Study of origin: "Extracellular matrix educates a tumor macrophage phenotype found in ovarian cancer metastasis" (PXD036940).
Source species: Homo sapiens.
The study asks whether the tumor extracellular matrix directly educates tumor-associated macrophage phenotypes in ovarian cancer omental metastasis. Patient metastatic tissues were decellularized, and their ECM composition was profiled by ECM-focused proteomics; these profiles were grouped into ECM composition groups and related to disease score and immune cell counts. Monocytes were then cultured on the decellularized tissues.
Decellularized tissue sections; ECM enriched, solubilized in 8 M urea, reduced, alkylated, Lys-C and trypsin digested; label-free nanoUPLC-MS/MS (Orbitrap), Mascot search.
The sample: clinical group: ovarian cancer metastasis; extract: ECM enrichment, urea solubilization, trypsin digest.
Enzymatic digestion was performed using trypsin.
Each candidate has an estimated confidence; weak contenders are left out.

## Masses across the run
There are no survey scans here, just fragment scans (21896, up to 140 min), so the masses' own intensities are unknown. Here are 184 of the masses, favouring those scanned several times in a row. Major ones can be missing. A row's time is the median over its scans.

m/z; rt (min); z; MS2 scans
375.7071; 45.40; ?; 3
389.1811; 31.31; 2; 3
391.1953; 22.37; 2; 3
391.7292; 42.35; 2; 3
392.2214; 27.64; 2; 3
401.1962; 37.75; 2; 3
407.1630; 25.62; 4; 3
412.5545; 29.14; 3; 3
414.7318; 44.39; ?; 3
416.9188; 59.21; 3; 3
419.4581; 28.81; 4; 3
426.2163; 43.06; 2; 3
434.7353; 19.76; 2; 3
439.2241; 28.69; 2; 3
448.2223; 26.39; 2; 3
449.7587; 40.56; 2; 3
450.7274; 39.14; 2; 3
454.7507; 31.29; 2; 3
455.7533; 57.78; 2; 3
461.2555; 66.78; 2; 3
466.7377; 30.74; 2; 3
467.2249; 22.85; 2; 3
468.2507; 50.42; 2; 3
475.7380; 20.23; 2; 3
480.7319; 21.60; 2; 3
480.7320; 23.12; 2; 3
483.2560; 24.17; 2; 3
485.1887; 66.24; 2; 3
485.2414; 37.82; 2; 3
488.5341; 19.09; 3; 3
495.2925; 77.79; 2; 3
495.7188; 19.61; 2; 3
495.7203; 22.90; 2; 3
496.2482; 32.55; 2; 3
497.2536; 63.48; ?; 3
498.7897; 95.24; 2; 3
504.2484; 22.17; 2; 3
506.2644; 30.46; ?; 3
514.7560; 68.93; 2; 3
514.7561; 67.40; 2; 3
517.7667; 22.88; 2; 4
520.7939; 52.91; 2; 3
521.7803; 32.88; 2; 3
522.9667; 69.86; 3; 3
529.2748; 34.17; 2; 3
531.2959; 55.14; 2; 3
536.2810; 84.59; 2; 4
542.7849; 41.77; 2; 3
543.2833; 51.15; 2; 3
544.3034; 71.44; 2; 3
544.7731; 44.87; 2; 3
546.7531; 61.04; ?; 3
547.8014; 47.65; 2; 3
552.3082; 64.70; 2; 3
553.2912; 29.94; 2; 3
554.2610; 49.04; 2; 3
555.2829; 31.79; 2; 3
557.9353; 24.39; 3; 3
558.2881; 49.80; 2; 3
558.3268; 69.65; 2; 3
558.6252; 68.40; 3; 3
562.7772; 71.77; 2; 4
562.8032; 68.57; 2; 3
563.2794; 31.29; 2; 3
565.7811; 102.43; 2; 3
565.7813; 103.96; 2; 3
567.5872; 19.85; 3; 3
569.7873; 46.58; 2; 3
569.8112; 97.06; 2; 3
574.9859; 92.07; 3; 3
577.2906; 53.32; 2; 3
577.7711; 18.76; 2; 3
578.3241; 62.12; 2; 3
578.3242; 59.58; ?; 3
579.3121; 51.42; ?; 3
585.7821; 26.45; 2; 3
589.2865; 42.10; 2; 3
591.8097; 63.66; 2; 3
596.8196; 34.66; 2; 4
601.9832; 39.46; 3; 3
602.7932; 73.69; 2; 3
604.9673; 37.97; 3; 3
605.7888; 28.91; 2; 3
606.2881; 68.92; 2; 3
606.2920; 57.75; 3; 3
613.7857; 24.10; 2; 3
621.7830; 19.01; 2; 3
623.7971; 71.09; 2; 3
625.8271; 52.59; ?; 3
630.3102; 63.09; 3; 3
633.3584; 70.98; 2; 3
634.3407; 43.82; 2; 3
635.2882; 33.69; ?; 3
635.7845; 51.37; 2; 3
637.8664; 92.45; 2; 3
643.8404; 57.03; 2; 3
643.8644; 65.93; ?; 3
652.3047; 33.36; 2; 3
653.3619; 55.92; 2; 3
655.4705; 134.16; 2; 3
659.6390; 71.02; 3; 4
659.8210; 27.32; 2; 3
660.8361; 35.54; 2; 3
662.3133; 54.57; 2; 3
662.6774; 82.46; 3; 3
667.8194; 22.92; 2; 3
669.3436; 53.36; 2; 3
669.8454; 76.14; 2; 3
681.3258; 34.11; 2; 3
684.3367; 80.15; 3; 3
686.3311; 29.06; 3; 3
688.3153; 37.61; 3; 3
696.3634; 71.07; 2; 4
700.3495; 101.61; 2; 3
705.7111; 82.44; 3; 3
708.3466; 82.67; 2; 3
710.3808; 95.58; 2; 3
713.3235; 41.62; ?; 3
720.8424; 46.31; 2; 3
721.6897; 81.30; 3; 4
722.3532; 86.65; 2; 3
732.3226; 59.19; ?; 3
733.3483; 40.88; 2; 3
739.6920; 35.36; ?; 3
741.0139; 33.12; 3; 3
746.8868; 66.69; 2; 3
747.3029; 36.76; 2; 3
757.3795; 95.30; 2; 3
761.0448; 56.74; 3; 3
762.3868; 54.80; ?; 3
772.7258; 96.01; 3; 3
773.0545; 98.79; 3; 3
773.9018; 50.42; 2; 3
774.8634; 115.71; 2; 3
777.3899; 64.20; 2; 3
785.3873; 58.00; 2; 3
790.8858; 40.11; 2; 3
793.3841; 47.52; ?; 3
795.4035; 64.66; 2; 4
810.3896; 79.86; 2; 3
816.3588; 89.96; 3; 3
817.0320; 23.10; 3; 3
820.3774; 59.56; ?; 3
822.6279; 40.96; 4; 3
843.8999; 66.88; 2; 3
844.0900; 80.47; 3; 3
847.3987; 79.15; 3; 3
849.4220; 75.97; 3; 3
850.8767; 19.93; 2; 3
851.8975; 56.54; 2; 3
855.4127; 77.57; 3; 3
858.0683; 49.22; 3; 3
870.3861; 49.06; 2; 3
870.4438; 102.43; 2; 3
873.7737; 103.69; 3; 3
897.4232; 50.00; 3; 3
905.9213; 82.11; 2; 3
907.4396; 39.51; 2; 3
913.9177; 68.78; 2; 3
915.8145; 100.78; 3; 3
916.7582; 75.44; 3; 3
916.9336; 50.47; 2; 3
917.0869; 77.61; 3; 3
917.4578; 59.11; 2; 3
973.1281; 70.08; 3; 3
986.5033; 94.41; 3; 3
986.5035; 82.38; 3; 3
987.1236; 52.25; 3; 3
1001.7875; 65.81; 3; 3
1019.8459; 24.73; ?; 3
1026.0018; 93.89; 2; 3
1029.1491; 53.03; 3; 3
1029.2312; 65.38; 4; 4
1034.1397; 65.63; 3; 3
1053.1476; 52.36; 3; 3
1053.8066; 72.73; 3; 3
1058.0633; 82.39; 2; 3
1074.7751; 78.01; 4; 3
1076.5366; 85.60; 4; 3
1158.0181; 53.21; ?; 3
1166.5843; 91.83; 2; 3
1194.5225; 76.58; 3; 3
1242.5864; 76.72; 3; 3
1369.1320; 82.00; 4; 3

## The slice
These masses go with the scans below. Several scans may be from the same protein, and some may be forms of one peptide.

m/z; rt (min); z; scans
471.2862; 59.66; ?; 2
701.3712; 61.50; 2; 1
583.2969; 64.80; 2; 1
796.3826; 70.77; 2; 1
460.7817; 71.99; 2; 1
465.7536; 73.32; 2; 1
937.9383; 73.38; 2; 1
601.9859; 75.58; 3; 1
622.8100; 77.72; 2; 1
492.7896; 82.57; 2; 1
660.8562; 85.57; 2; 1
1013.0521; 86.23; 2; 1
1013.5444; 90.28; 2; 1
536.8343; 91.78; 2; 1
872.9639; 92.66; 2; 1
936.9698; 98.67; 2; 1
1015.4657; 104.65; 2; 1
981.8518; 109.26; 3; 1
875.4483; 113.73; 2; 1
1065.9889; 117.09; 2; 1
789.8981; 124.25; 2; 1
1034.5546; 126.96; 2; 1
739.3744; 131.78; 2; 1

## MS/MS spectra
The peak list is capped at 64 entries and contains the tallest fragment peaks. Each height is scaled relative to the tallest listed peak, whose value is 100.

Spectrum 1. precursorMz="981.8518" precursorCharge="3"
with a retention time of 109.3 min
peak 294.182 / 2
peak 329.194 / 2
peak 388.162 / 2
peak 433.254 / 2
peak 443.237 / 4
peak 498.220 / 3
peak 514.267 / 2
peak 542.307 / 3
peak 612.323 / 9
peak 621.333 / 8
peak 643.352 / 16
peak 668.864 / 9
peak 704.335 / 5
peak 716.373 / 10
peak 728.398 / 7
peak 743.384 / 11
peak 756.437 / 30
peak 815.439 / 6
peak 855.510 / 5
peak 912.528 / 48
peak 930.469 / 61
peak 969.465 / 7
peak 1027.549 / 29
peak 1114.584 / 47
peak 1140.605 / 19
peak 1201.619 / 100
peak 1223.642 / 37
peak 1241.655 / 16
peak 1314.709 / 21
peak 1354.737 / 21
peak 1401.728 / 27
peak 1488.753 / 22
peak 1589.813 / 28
Proposed peptides:
#1 YRIPADVDPLTITSSLSSDGVLTVNGPR, 99%
Interpreted peaks: y3 (329.194), b3 (433.254), y4 (443.237), int(PADVD) (498.220), b9++ (514.267), y5 (542.307), b11-H2O++ (612.323), b11++ (621.333), y6 (643.352), b12-H2O++ (668.864), b6 (716.373), b13++ (728.398), y7 (756.437), b7 (815.439), y8 (855.510), y9 (912.528), b8 (930.469), y10 (1027.549), y11 (1114.584), b10 (1140.605), y12 (1201.619), b11-H2O (1223.642), b11 (1241.655), y13 (1314.709), b12 (1354.737), y14 (1401.728), y15 (1488.753), y16 (1589.813)

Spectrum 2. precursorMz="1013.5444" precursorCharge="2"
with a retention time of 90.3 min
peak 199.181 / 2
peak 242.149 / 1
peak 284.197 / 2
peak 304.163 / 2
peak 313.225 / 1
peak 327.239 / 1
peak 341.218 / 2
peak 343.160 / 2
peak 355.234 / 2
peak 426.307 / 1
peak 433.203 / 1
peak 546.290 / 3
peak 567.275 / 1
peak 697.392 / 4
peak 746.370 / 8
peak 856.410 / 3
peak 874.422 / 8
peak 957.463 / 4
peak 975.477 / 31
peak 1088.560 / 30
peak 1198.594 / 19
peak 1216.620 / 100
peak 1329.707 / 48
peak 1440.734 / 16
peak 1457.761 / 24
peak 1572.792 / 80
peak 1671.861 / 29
Proposed peptides:
#1 IIGAVDQIQLTQAQ[+0.9840]LEER, 95%
Interpreted peaks: a2 (199.181), int(QI) (242.149), b3 (284.197), y2 (304.163), a4 (327.239), int(IGAV) (341.218), int(VDQ) (343.160), b4 (355.234), y3 (433.203), y4 (546.290), b7 (697.392), y6 (746.370), y7 (874.422), y8-H2O (957.463), y8 (975.477), y9 (1088.560), y10 (1216.620), y11 (1329.707), y12-NH3 (1440.734), y12 (1457.761), y13 (1572.792), y14 (1671.861)

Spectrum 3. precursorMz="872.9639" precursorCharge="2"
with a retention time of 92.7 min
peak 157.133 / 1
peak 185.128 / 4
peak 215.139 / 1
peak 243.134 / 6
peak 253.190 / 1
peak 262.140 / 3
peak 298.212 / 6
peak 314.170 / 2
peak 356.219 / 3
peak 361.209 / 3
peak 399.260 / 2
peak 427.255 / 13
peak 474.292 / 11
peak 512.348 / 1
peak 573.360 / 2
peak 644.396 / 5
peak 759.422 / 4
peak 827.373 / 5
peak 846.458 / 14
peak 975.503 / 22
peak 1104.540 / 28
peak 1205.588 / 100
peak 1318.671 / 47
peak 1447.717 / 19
Proposed peptides:
#1 ALLEITEESDAVLVDK, 99%
Interpreted peaks: a2 (157.133), b2 (185.128), int(IT) (215.139), int(LE) (243.134), y2 (262.140), b3 (298.212), int(LLE) (356.219), y3 (361.209), a4 (399.260), b4 (427.255), y4 (474.292), y5 (573.360), y6 (644.396), y7 (759.422), y8 (846.458), y9 (975.503), y10 (1104.540), y11 (1205.588), y12 (1318.671), y13 (1447.717)

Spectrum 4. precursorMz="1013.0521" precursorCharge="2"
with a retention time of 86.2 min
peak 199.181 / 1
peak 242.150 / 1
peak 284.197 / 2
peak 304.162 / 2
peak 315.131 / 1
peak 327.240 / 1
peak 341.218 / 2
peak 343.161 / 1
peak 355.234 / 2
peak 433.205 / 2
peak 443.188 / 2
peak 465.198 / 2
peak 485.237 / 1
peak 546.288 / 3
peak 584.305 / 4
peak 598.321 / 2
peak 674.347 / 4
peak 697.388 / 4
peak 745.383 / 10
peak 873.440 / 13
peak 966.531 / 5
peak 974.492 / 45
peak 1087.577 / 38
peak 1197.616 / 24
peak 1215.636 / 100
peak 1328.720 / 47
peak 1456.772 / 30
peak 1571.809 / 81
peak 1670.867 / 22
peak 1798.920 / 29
Compared with scan 2, this peptide measures about 0.98 Da lighter. The peaks in common include that scan's b3, b4, b7, y2, y3 and y4. Shifted by that mass: scan 2's y6 to 745.383, y7 to 873.440, y8 to 974.492, y9 to 1087.577, y10 to 1215.636.
Proposed peptides:
#1 IIGAVDQIQLTQAQLEER, 99%
Interpreted peaks: a2 (199.181), int(QI) (242.150), b3 (284.197), y2 (304.162), a4 (327.240), int(IGAV) (341.218), int(VDQ) (343.161), b4 (355.234), y3 (433.205), int(DQIQ) (485.237), y4 (546.288), y5 (674.347), b7 (697.388), y6 (745.383), y7 (873.440), y8 (974.492), y9 (1087.577), y10-H2O (1197.616), y10 (1215.636), y11 (1328.720), y12 (1456.772), y13 (1571.809), y14 (1670.867), y16 (1798.920)

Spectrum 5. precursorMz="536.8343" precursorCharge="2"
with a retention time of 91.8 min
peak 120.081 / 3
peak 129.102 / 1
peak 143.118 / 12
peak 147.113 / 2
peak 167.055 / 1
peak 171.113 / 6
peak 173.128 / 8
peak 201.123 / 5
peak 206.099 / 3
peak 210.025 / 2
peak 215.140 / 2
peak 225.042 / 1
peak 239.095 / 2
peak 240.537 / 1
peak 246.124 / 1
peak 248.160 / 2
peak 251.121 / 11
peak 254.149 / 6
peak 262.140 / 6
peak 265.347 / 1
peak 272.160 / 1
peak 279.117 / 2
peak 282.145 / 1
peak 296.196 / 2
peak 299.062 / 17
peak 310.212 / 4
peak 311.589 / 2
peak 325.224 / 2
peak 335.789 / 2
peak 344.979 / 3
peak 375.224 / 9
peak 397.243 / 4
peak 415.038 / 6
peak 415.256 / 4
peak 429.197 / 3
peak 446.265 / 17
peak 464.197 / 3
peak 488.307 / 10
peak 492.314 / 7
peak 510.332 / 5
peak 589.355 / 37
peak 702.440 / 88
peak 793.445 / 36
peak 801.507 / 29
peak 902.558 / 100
Proposed peptides:
#1 AVTVLTLLDK, 99%
Interpreted peaks: y1-H2O (129.102), a2 (143.118), y1 (147.113), b2 (171.113), int(VT-CO) (173.128), int(VT) (201.123), int(LT) (215.140), b3-H2O (254.149), y2 (262.140), b3 (272.160), y3 (375.224), int(TVLT) (415.256), y4 (488.307), y9-H2O++ (492.314), y5 (589.355), y6 (702.440), y7 (801.507), y8 (902.558)

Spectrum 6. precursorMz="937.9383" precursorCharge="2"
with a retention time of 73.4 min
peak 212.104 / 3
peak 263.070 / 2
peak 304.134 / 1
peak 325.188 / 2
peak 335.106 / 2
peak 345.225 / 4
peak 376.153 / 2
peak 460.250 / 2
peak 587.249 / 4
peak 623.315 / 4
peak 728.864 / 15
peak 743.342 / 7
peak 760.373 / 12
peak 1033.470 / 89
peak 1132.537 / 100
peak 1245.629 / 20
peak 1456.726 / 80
Proposed peptides:
#1 [+43.0058]-IM[+15.9949]DPNIVGSEHYDVAR, 85%
#2 something unlisted, 15%
Interpreted peaks: int(PN) (212.104), int(M[+15.9949]D) (263.070), b2 (304.134), int(PNI) (325.188), y3 (345.225), y4 (460.250), y5 (623.315), y13++ (728.864), b6 (743.342), y6 (760.373), y9 (1033.470), y10 (1132.537), y11 (1245.629), y13 (1456.726)

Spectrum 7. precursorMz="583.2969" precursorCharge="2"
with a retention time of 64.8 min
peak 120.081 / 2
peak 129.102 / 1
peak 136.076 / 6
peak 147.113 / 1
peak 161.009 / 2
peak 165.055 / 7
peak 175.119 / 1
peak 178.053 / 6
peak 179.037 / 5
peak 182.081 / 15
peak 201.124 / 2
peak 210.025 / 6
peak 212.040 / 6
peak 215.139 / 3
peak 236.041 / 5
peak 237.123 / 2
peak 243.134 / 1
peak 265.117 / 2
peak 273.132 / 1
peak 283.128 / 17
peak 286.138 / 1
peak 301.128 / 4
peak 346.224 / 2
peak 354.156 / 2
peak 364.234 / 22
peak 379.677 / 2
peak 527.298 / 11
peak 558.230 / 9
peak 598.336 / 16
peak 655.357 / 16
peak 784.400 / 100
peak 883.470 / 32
Proposed peptides:
#1 LLHYAGEVTY, 99%
Interpreted peaks: immonium Y (136.076), y1 (182.081), int(VT) (201.124), y2-H2O (265.117), y2 (283.128), int(GEV) (286.138), int(HY) (301.128), b3-H2O (346.224), b3 (364.234), b4 (527.298), b5 (598.336), b6 (655.357), b7 (784.400), b8 (883.470)

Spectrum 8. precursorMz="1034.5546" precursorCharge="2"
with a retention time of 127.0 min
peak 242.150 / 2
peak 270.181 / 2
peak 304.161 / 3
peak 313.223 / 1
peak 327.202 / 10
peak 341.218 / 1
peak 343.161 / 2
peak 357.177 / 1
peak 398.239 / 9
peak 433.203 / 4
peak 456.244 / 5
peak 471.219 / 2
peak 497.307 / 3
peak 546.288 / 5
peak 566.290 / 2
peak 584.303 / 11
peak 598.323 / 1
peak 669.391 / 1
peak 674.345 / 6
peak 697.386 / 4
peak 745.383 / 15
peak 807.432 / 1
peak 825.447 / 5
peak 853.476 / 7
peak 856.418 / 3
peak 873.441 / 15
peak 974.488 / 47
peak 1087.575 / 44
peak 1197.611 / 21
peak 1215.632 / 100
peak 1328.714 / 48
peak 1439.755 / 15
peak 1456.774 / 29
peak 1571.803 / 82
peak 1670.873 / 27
Compared with scan 4, this peptide measures about 43.00 Da heavier. Recurring here: scan 4's y7, y8, y9, y10, y11, y12, y13 and y14. Shifted by that mass: scan 4's b3 to 327.202, b4 to 398.239.
Proposed peptides:
#1 [+43.0058]-IIGAVDQIQLTQAQLEER, 80%
#2 something unlisted, 20%
Interpreted peaks: int(QI) (242.150), b2 (270.181), y2 (304.161), b3 (327.202), int(IGAV) (341.218), int(VDQ) (343.161), int(DQI) (357.177), b4 (398.239), y3 (433.203), int(VDQI) (456.244), b5 (497.307), y4 (546.288), y5 (674.345), y6 (745.383), b8 (853.476), y7-NH3 (856.418), y7 (873.441), y8 (974.488), y9 (1087.575), y10-H2O (1197.611), y10 (1215.632), y11 (1328.714), y12-NH3 (1439.755), y12 (1456.774), y13 (1571.803), y14 (1670.873)

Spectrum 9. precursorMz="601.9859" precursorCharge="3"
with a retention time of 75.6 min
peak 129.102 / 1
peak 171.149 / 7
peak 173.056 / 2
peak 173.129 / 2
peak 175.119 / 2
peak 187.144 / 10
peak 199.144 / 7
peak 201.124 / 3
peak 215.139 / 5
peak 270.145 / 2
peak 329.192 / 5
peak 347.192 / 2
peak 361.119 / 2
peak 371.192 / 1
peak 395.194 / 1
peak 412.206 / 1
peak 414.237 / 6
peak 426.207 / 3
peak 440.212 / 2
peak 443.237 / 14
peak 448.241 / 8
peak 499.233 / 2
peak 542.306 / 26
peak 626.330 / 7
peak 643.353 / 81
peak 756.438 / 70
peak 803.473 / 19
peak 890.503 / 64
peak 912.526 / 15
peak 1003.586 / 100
Compared with scan 1, the neutral mass is about 1139.60 Da lighter. Recurring here: that scan's y3, y4, y5, y6, y7 and y9. Moved by the same mass: scan 1's b12 to 215.139 (b2 here).
Proposed peptides:
#1 TITSSLSSDGVLTVNGPR, 90%
Interpreted peaks: int(DG) (173.056), int(SL-CO) (173.129), y1 (175.119), a2 (187.144), int(SL) (201.124), b2 (215.139), y3 (329.192), y4-NH3 (426.207), y4 (443.237), y5 (542.306), y6-NH3 (626.330), y6 (643.353), y7 (756.438), y9 (912.526)

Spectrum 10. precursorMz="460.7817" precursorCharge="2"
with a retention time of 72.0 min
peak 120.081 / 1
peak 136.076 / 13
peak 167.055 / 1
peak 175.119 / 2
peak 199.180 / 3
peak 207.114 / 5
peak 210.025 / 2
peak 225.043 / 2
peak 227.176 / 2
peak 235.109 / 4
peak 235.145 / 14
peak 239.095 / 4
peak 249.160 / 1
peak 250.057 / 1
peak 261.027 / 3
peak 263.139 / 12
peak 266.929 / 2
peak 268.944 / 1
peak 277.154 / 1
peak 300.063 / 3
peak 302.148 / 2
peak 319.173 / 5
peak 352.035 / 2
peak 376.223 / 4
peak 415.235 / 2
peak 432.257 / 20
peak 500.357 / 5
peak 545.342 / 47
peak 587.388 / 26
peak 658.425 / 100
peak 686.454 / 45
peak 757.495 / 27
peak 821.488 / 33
Proposed peptides:
#1 VYLLIGSR, 99%
Interpreted peaks: immonium Y (136.076), y1 (175.119), int(LL-CO) (199.180), int(LL) (227.176), a2 (235.145), int(YL-CO) (249.160), b2 (263.139), int(YL) (277.154), y3-NH3 (302.148), y3 (319.173), b3 (376.223), y4-NH3 (415.235), y4 (432.257), y5 (545.342), y6 (658.425), y7 (821.488)

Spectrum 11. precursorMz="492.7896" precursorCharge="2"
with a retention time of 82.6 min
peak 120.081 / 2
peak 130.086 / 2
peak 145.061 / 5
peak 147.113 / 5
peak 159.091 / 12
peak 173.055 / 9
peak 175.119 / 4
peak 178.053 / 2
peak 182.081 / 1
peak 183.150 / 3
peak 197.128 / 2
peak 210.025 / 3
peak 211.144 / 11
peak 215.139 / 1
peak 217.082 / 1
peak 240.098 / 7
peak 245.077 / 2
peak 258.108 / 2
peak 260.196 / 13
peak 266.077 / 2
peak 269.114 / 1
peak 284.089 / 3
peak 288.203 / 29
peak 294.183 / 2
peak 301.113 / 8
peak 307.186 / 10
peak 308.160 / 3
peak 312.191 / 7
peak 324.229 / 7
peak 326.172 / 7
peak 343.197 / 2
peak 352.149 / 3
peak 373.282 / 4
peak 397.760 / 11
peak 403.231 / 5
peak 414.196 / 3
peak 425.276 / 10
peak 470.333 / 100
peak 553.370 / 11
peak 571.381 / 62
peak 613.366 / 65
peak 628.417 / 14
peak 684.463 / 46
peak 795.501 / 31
Proposed peptides:
#1 [+43.0058]-EQLTPLIK, 90%
Interpreted peaks: y1-NH3 (130.086), a1 (145.061), y1 (147.113), b1 (173.055), int(PL-CO) (183.150), int(LT-H2O) (197.128), int(PL) (211.144), int(LT) (215.139), y2 (260.196), b2-NH3 (284.089), int(LTP-H2O) (294.183), b2 (301.113), int(LTP) (312.191), int(PLI) (324.229), int(QLT) (343.197), y3 (373.282), y7-H2O++ (397.760), b3 (414.196), int(LTPL) (425.276), y4 (470.333), y5-H2O (553.370), y5 (571.381), y6 (684.463), y7-NH3 (795.501)

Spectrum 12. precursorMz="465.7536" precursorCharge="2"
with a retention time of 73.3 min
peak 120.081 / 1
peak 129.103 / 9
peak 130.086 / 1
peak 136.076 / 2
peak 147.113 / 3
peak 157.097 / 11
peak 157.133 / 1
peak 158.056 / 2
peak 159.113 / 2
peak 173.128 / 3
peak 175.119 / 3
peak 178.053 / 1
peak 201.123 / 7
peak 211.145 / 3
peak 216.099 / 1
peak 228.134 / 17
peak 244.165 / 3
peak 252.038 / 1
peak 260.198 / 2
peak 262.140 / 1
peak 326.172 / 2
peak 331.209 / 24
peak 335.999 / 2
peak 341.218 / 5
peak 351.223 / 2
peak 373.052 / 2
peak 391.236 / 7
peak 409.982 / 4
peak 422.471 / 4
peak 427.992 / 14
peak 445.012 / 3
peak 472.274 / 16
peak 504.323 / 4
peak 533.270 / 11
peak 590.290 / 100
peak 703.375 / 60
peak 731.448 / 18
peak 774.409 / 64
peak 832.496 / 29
Proposed peptides:
#1 [+43.0058]-LALGSDGVR, 85%
#2 something unlisted, 15%
Interpreted peaks: a1 (129.103), b1 (157.097), y1 (175.119), b2 (228.134), y3 (331.209), b3 (341.218), y5 (533.270), y6 (590.290), y7 (703.375), y8 (774.409)

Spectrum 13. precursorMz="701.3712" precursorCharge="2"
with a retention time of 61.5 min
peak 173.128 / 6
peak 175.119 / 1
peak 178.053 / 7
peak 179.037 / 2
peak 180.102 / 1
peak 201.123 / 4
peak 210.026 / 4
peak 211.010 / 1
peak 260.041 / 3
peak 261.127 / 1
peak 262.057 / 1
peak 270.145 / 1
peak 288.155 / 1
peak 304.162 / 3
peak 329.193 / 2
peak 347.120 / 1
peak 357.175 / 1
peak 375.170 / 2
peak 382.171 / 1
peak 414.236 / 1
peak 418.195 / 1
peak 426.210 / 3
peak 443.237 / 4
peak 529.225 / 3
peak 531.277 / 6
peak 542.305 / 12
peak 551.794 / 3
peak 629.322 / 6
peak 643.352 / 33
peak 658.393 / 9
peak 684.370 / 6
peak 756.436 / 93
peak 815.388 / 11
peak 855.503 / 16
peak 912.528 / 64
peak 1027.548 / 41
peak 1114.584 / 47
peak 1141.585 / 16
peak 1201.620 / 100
Against scan 9, this peptide measures about 402.21 Da lighter. Shared peaks include scan 9's y1, y3, y4, y5, y6, y7 and y9.
Proposed peptides:
#1 SLSSDGVLTVNGPR, 99%
Interpreted peaks: a2 (173.128), y1 (175.119), b2 (201.123), b3-H2O (270.145), b3 (288.155), y3 (329.193), int(SSDG) (347.120), b4-H2O (357.175), y4-NH3 (426.210), y4 (443.237), b6-H2O (529.225), y5 (542.305), y6 (643.352), y7 (756.436), y8 (855.503), y9 (912.528), y10 (1027.548), y11 (1114.584), y12 (1201.620)

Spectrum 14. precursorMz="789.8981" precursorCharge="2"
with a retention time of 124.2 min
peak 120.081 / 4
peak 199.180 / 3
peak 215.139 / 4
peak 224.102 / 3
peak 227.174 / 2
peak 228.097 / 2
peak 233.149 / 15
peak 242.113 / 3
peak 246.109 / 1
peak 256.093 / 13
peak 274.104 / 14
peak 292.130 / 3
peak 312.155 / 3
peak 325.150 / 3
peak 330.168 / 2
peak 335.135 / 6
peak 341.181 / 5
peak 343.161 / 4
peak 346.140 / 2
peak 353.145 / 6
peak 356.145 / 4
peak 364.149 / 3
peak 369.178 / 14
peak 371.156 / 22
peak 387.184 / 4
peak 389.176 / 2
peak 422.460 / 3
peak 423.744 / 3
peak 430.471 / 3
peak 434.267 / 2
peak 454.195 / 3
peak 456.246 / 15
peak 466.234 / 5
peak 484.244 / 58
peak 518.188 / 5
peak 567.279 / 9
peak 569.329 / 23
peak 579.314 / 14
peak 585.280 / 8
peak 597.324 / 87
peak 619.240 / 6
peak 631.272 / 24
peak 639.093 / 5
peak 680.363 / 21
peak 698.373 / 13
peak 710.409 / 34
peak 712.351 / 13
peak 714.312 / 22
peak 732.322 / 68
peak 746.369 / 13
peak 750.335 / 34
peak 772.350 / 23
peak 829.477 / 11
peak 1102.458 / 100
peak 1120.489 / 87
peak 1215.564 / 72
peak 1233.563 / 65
Proposed peptides:
#1 DGTIDFTPGSELLIT, 90%
Interpreted peaks: immonium F (120.081), y2-H2O (215.139), int(PGS-H2O) (224.102), y2 (233.149), int(PGS) (242.113), a3 (246.109), b3-H2O (256.093), b3 (274.104), int(TID-H2O) (312.155), int(TID) (330.168), int(TPGS) (343.161), int(DFT-H2O) (346.140), int(DFT) (364.149), b4-H2O (369.178), int(PGSE) (371.156), b4 (387.184), int(PGSEL) (484.244), int(PGSELL) (597.324), b6-H2O (631.272), b7-H2O (732.322), b7 (750.335), y8 (829.477), b11-H2O (1102.458), b11 (1120.489), b12-H2O (1215.564), b12 (1233.563)

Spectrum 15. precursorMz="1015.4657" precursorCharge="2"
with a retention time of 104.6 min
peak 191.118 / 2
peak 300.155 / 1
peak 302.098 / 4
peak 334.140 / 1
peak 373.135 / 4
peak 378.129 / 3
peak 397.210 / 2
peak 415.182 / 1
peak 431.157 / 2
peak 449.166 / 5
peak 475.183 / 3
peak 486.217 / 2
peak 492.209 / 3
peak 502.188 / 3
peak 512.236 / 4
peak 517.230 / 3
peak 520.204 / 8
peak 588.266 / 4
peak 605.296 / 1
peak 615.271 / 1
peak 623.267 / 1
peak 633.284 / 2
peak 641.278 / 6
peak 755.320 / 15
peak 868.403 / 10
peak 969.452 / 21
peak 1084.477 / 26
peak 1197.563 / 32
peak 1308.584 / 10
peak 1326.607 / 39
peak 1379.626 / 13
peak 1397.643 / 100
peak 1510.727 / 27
Proposed peptides:
#1 AFDDAIAELDTLNEDSYK, 99%
Interpreted peaks: a2 (191.118), int(DAI) (300.155), int(DDA) (302.098), b3 (334.140), int(FDD) (378.129), y3 (397.210), int(DDAI) (415.182), b4-H2O (431.157), b4 (449.166), a5 (492.209), b5-H2O (502.188), y4 (512.236), b5 (520.204), a6 (605.296), y5-H2O (623.267), b6 (633.284), y5 (641.278), y6 (755.320), y7 (868.403), y8 (969.452), y9 (1084.477), y10 (1197.563), y11-H2O (1308.584), y11 (1326.607), y12-H2O (1379.626), y12 (1397.643), y13 (1510.727)

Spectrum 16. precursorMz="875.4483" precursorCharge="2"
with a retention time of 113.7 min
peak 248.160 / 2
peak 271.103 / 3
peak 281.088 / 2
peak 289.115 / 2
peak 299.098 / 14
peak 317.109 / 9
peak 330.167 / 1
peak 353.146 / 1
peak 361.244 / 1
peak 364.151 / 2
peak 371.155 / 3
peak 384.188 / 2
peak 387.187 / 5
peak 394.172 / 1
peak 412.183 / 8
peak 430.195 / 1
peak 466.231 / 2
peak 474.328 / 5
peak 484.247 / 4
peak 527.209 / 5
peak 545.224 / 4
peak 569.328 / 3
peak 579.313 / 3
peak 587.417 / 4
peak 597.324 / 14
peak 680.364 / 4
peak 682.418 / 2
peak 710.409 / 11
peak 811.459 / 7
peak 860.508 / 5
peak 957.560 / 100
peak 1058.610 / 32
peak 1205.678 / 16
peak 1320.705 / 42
Proposed peptides:
#1 [+43.0058]-DGTIDFTPGSELLITK, 75%
#2 something unlisted, 25%
Interpreted peaks: y2 (248.160), a3 (289.115), b3-H2O (299.098), b3 (317.109), int(TID) (330.167), y3 (361.244), int(DFT) (364.151), int(PGSE) (371.155), int(GTID) (387.187), b4-H2O (412.183), b4 (430.195), y4 (474.328), b5-H2O (527.209), b5 (545.224), y5 (587.417), int(PGSELL) (597.324), y8 (860.508), y9 (957.560), y10 (1058.610), y11 (1205.678), y12 (1320.705)

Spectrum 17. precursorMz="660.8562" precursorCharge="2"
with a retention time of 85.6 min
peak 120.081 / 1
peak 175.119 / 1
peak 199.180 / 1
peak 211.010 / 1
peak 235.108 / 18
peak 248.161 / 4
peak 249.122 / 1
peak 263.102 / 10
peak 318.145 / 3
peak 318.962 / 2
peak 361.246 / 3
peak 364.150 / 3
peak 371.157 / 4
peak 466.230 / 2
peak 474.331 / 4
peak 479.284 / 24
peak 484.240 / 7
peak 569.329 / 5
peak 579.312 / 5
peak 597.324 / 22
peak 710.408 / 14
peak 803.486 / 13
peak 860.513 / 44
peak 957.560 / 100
Proposed peptides:
#1 DFTPGSELLITK, 99%
Interpreted peaks: immonium F (120.081), a2 (235.108), y2 (248.161), int(FT) (249.122), b2 (263.102), y3 (361.246), b3 (364.150), int(PGSE) (371.157), y4 (474.331), y9++ (479.284), int(PGSEL) (484.240), int(PGSELL) (597.324), y7 (803.486), y8 (860.513), y9 (957.560)

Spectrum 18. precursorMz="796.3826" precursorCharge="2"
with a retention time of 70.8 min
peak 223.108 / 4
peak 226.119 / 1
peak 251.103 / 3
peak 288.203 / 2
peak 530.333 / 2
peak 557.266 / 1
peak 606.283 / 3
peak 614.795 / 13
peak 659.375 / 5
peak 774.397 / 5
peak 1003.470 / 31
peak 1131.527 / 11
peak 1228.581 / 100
Proposed peptides:
#1 SYIPQNDDELELR, 99%
Interpreted peaks: a2 (223.108), int(PQ) (226.119), b2 (251.103), y2 (288.203), y4 (530.333), y9-H2O++ (557.266), y10-NH3++ (606.283), y10++ (614.795), y5 (659.375), y6 (774.397), y8 (1003.470), y9 (1131.527), y10 (1228.581)

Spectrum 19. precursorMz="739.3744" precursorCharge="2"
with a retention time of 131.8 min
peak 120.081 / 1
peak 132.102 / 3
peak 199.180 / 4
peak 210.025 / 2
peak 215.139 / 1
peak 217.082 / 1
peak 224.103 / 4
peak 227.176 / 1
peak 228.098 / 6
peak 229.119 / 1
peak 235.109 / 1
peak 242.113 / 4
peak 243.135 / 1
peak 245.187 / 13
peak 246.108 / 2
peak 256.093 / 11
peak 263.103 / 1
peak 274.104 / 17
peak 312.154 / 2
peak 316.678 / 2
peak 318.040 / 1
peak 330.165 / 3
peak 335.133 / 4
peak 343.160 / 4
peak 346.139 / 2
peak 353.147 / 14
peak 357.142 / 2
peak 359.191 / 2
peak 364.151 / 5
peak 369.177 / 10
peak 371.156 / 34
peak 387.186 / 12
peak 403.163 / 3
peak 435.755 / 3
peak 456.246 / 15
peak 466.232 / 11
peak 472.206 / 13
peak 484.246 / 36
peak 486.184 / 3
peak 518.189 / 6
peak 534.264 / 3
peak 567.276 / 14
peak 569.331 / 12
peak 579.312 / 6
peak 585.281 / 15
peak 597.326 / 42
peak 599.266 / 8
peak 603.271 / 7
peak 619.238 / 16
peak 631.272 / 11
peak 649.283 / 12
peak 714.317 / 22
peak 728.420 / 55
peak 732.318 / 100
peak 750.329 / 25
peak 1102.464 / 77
Against scan 14, this peptide measures about 101.05 Da lighter. Recurring here: scan 14's b3, b4 and b7. Moved by the same mass: scan 14's y2 to 132.102 (y1 here), y8 to 728.420 (y7 here).
Proposed peptides:
#1 DGTIDFTPGSELLI, 90%
Interpreted peaks: immonium F (120.081), y1 (132.102), int(TI) (215.139), int(SE) (217.082), int(PGS-H2O) (224.103), y2-H2O (227.176), int(ID) (229.119), int(DF-CO) (235.109), int(PGS) (242.113), int(EL) (243.135), y2 (245.187), a3 (246.108), b3-H2O (256.093), int(DF) (263.103), b3 (274.104), int(TID-H2O) (312.154), int(TID) (330.165), int(TPGS) (343.160), int(DFT-H2O) (346.139), a4 (359.191), int(DFT) (364.151), b4-H2O (369.177), int(PGSE) (371.156), b4 (387.186), int(PGSELL) (597.326), b6-H2O (631.272), b6 (649.283), y7 (728.420), b7-H2O (732.318), b7 (750.329), b11-H2O (1102.464)

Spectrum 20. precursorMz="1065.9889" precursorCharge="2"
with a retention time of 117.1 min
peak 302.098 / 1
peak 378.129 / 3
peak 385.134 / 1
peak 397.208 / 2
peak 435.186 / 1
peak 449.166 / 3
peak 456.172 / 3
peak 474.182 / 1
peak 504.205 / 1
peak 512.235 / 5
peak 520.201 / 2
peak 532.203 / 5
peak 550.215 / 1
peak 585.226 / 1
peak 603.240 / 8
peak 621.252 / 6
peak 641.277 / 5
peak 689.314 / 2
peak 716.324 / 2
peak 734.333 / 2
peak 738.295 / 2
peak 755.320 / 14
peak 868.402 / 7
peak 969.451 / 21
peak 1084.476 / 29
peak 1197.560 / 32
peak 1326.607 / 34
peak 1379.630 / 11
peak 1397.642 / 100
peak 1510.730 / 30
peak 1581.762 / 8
Compared with scan 15, the neutral mass is about 101.05 Da heavier. Shared peaks include scan 15's y6, y7, y8, y9, y10, y11, y12 and y13. Shifted by that mass: scan 15's b3 to 435.186 (b4 here), b4 to 550.215 (b5 here), b5 to 621.252 (b6 here), b6 to 734.333 (b7 here).
Proposed peptides:
#1 TAFDDAIAELDTLNEDSYK, 99%
Interpreted peaks: int(DDA) (302.098), int(FDD) (378.129), y3 (397.208), b4 (435.186), int(AFDD) (449.166), y4 (512.235), b5-H2O (532.203), b5 (550.215), b6-H2O (603.240), b6 (621.252), y5 (641.277), b7-H2O (716.324), b7 (734.333), y6-NH3 (738.295), y6 (755.320), y7 (868.402), y8 (969.451), y9 (1084.476), y10 (1197.560), y11 (1326.607), y12-H2O (1379.630), y12 (1397.642), y13 (1510.730), y14 (1581.762)

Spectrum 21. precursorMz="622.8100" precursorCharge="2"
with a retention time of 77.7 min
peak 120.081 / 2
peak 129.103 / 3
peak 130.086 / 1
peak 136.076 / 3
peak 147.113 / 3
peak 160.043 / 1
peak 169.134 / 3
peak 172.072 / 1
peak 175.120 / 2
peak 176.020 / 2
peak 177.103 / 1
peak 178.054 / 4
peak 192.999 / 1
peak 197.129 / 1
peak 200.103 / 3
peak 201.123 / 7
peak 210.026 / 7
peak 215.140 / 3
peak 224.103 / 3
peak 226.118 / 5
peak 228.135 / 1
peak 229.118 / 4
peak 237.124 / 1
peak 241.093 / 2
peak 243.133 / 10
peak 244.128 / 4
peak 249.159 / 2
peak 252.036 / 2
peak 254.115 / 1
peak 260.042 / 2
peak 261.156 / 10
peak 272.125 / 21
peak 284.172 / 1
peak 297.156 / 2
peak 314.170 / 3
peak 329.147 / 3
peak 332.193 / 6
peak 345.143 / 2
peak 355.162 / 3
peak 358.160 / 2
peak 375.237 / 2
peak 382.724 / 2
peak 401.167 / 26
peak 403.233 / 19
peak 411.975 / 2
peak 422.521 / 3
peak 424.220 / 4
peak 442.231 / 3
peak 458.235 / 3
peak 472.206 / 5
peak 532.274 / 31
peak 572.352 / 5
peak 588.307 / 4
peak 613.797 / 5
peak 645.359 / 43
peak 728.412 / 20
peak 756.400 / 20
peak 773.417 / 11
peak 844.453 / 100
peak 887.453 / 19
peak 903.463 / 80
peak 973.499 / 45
Proposed peptides:
#1 [+43.0058]-DLEAQIEAANK, 80%
#2 something unlisted, 20%
Interpreted peaks: y1-H2O (129.103), y1-NH3 (130.086), y1 (147.113), int(AQ) (200.103), int(LE-CO) (215.140), int(LE) (243.133), a2 (244.128), b2-H2O (254.115), y2 (261.156), b2 (272.125), int(LEA) (314.170), int(EAQ) (329.147), y3 (332.193), b3 (401.167), y4 (403.233), int(LEAQ) (442.231), b4 (472.206), y5 (532.274), y6 (645.359), y7 (773.417), y8 (844.453), y9 (973.499)

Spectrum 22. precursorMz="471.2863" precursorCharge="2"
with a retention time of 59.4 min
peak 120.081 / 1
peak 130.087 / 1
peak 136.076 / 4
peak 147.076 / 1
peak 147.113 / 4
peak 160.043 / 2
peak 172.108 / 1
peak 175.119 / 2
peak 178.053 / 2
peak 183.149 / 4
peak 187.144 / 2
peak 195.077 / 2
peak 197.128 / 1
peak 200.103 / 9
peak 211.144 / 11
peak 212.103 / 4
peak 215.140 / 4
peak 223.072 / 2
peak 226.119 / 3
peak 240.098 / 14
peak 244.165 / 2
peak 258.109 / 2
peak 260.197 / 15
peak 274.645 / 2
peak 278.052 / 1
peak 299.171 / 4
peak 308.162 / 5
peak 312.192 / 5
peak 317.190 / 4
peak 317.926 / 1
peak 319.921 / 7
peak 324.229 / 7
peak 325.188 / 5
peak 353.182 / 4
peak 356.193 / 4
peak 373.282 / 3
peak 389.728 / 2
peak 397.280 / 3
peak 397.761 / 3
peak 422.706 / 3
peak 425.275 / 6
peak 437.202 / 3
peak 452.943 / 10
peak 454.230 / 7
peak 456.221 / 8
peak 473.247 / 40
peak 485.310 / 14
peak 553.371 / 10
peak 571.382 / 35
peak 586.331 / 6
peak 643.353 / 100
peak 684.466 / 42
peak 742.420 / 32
Relative to scan 11, the neutral mass is about 43.01 Da lighter. Recurring here: scan 11's y1, y2, y3, y5 and y6. Moved by the same mass: scan 11's b2 to 258.109.
Proposed peptides:
#1 EQLTPLIK, 98%
Interpreted peaks: y1-NH3 (130.087), y1 (147.113), b2-H2O (240.098), b2 (258.109), y2 (260.197), int(LTP) (312.192), int(PLI) (324.229), b3-H2O (353.182), y3 (373.282), y7-H2O++ (397.761), int(LTPL) (425.275), b4-H2O (454.230), y5-H2O (553.371), y5 (571.382), y6 (684.466)

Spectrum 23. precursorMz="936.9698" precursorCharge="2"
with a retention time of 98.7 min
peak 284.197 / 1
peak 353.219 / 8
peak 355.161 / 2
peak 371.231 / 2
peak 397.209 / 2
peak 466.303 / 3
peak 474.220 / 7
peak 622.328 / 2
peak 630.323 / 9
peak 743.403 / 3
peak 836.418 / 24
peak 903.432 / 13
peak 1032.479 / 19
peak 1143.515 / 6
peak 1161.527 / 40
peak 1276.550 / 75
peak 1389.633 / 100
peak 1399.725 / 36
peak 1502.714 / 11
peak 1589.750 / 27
Proposed peptides:
#1 GIISILDEEC[+57.0215]LRPGEAT, 99%
Interpreted peaks: b3 (284.197), b4-H2O (353.219), int(PGEA) (355.161), b4 (371.231), b5-H2O (466.303), y5 (474.220), y6 (630.323), y7 (743.403), y8 (903.432), y9 (1032.479), y10-H2O (1143.515), y10 (1161.527), y11 (1276.550), y12 (1389.633), b12 (1399.725), y13 (1502.714), y14 (1589.750)

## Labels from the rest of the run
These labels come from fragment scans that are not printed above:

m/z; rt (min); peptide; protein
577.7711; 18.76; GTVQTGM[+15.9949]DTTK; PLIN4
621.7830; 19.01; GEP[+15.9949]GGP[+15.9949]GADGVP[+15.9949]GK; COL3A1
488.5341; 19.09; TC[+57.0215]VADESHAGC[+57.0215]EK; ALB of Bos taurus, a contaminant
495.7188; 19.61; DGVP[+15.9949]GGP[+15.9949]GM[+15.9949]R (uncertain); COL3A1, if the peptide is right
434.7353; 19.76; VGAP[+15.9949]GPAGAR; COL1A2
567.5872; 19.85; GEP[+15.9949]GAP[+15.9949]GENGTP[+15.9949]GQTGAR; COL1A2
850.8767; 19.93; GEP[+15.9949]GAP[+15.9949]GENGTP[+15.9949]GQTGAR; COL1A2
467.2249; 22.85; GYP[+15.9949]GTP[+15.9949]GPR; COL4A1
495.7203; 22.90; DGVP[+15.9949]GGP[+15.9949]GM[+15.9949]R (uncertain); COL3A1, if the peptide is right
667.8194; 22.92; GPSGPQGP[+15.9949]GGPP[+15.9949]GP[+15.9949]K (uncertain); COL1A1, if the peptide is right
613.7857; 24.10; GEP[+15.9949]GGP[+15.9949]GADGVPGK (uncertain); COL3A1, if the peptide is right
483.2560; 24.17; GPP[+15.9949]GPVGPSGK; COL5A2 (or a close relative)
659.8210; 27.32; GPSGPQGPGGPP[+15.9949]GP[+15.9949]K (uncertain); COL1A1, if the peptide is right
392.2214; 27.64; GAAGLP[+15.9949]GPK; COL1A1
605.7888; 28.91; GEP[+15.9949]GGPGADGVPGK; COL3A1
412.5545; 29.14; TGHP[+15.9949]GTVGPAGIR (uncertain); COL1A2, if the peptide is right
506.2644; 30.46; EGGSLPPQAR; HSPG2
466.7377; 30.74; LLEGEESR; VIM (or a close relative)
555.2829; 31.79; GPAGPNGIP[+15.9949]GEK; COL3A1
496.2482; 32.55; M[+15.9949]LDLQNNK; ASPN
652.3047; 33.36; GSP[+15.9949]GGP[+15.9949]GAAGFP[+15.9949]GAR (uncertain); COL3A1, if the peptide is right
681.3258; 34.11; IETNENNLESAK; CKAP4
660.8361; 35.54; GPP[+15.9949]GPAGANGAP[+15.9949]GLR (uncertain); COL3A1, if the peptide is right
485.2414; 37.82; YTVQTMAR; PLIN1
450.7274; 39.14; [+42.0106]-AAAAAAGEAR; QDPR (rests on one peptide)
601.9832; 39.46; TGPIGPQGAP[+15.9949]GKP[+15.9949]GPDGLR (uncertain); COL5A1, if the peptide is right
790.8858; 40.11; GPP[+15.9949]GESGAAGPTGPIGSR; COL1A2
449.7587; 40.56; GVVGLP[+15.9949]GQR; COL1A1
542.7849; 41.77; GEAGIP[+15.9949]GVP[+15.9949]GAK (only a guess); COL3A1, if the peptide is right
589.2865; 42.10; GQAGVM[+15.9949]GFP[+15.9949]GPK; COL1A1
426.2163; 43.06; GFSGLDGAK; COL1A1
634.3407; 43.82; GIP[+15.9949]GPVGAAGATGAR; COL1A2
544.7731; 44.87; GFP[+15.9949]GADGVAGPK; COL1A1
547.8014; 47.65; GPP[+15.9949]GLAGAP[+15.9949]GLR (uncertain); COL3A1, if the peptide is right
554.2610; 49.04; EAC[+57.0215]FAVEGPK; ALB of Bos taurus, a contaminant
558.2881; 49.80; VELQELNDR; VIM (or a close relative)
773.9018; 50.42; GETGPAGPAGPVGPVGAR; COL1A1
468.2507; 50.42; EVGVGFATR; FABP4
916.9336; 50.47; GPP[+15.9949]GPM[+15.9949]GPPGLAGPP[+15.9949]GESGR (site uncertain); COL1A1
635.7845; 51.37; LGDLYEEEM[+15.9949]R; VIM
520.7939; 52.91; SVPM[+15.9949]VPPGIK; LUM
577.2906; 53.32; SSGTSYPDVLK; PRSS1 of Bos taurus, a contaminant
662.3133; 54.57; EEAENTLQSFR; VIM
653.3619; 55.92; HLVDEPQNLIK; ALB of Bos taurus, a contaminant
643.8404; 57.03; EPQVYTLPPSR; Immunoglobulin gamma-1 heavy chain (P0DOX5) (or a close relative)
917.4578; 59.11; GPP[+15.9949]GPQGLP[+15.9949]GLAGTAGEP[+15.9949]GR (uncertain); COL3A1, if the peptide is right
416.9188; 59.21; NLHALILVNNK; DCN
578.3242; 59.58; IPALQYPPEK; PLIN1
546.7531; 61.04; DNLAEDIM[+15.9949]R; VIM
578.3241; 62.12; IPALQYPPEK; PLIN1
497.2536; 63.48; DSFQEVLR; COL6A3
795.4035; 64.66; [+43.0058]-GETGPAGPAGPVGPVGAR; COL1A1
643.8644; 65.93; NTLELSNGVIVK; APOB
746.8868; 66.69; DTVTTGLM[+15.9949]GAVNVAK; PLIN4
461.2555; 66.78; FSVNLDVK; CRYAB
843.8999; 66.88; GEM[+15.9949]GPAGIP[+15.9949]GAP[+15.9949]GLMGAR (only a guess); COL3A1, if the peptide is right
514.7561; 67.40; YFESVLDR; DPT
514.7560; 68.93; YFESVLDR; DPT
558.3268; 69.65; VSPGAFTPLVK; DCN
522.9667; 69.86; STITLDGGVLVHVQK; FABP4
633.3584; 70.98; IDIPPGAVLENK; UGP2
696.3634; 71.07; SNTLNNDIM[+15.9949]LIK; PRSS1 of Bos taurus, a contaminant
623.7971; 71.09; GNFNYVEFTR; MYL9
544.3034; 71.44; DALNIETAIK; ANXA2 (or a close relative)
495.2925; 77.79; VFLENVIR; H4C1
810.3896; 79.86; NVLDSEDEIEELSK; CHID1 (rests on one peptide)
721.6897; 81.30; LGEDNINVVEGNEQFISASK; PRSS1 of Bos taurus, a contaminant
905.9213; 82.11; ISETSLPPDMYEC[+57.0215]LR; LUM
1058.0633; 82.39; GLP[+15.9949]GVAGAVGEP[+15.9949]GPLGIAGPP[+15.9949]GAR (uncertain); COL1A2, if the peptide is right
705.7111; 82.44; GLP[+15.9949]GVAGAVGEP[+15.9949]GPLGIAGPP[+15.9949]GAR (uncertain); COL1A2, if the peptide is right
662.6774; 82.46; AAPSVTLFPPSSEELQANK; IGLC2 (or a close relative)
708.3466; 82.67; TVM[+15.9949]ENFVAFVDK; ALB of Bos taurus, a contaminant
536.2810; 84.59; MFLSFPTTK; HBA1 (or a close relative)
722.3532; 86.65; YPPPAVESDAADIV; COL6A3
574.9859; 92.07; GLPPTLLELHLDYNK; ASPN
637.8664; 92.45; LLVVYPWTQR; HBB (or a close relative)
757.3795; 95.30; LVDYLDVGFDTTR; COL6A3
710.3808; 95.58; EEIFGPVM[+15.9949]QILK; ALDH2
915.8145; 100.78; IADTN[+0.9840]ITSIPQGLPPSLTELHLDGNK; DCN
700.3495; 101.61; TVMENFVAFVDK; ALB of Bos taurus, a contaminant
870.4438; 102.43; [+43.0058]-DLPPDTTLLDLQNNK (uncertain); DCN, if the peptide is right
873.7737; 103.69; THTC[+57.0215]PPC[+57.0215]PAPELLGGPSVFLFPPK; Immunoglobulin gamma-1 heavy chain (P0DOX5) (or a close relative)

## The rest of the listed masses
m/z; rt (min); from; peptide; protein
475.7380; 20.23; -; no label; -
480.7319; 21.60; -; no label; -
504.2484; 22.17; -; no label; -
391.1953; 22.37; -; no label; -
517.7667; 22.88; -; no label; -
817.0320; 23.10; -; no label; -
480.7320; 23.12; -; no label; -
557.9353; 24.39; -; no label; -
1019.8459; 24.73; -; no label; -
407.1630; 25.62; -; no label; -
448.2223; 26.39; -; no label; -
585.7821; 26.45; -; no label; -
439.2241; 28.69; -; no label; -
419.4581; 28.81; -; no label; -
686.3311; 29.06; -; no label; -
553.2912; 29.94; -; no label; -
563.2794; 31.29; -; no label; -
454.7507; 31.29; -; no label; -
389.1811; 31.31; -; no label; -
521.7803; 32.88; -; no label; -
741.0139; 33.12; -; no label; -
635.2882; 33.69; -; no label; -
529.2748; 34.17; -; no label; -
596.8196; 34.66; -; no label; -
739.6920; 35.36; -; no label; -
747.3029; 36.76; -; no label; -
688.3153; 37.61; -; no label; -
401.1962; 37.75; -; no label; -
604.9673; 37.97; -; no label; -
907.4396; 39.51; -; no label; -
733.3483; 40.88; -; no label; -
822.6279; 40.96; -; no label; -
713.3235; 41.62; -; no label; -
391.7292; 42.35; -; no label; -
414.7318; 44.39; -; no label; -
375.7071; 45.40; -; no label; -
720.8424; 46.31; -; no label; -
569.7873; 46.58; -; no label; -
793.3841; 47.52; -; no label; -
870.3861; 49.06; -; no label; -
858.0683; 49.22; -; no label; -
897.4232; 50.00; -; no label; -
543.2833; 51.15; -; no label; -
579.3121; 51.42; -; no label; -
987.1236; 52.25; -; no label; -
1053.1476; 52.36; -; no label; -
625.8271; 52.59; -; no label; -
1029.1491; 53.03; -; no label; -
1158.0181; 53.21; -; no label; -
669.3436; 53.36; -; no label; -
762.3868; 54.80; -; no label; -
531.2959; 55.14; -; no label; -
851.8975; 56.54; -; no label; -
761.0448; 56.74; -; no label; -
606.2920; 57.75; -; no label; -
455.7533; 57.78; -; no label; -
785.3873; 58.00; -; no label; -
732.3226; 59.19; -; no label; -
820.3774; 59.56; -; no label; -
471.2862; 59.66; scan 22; EQLTPLIK; APOA2
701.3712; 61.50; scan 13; SLSSDGVLTVNGPR; CRYAB
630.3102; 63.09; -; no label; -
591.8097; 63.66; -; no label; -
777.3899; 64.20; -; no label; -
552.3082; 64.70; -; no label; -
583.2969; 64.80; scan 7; LLHYAGEVTY; MYO1C (or a close relative)
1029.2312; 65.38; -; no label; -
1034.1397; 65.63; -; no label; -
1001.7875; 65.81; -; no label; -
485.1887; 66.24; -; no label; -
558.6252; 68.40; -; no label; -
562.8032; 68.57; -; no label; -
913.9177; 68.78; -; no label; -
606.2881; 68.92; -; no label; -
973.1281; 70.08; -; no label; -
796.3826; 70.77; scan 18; SYIPQNDDELELR; SORBS1
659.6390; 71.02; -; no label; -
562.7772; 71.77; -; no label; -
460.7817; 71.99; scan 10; VYLLIGSR; OLFML1
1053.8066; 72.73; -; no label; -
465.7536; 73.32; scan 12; [+43.0058]-LALGSDGVR; MYO1C
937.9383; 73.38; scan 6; [+43.0058]-IM[+15.9949]DPNIVGSEHYDVAR; ATP5F1B
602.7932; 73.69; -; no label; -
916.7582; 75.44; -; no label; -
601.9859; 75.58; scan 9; TITSSLSSDGVLTVNGPR; CRYAB
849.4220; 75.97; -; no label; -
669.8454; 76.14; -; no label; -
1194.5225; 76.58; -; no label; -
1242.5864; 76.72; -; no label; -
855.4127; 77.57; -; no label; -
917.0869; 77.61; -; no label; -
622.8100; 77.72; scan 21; [+43.0058]-DLEAQIEAANK (uncertain); MYH10, if the peptide is right
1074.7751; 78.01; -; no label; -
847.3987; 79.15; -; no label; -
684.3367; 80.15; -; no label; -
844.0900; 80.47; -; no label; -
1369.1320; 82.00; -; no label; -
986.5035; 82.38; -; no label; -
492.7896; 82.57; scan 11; [+43.0058]-EQLTPLIK; APOA2
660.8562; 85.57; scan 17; DFTPGSELLITK; MYO1C
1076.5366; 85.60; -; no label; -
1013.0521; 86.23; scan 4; IIGAVDQIQLTQAQLEER; CAVIN1
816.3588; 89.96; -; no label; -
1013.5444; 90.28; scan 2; IIGAVDQIQLTQAQ[+0.9840]LEER; CAVIN1
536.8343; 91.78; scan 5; AVTVLTLLDK; CAVIN2
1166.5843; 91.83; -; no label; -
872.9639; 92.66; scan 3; ALLEITEESDAVLVDK; CAVIN1
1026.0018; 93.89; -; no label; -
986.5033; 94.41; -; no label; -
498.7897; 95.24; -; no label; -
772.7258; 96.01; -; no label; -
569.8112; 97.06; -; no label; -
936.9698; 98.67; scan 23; GIISILDEEC[+57.0215]LRPGEAT; MYO1C
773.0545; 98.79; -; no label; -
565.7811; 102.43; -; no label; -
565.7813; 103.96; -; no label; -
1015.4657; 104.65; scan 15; AFDDAIAELDTLNEDSYK; YWHAG (or a close relative)
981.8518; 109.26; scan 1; YRIPADVDPLTITSSLSSDGVLTVNGPR; CRYAB
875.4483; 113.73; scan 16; [+43.0058]-DGTIDFTPGSELLITK (uncertain); MYO1C, if the peptide is right
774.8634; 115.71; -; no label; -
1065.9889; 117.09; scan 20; TAFDDAIAELDTLNEDSYK; YWHAG
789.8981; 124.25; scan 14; DGTIDFTPGSELLIT; MYO1C
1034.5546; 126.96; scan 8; [+43.0058]-IIGAVDQIQLTQAQLEER (uncertain); CAVIN1, if the peptide is right
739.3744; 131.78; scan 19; DGTIDFTPGSELLI; MYO1C
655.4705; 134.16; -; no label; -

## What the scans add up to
- Scans 1, 9 and 13: 3 peptides of Alpha-crystallin B chain (CRYAB, P02511). These scans cover residues 122-149 of its 175 residues.
- Scans 2, 3 and 4: 2 peptides of Caveolae-associated protein 1 (CAVIN1, Q6NZI2). These scans cover residues 61-78 and 371-386 of its 390 residues. Scan 8 may belong here too.
- Scans 7, 12, 14, 17, 19 and 23: 6 peptides of Unconventional myosin-Ic (MYO1C, O00159). These scans cover residues 25-33, 489-505, 544-553 and 1032-1047 of its 1063 residues. 1 of the peptides could also come from a close relative. Scan 16 may belong here too.
- Scans 15 and 20: 2 peptides of 14-3-3 protein gamma (YWHAG, P61981). These scans cover residues 199-217 of its 247 residues. 1 of the peptides could also come from a close relative.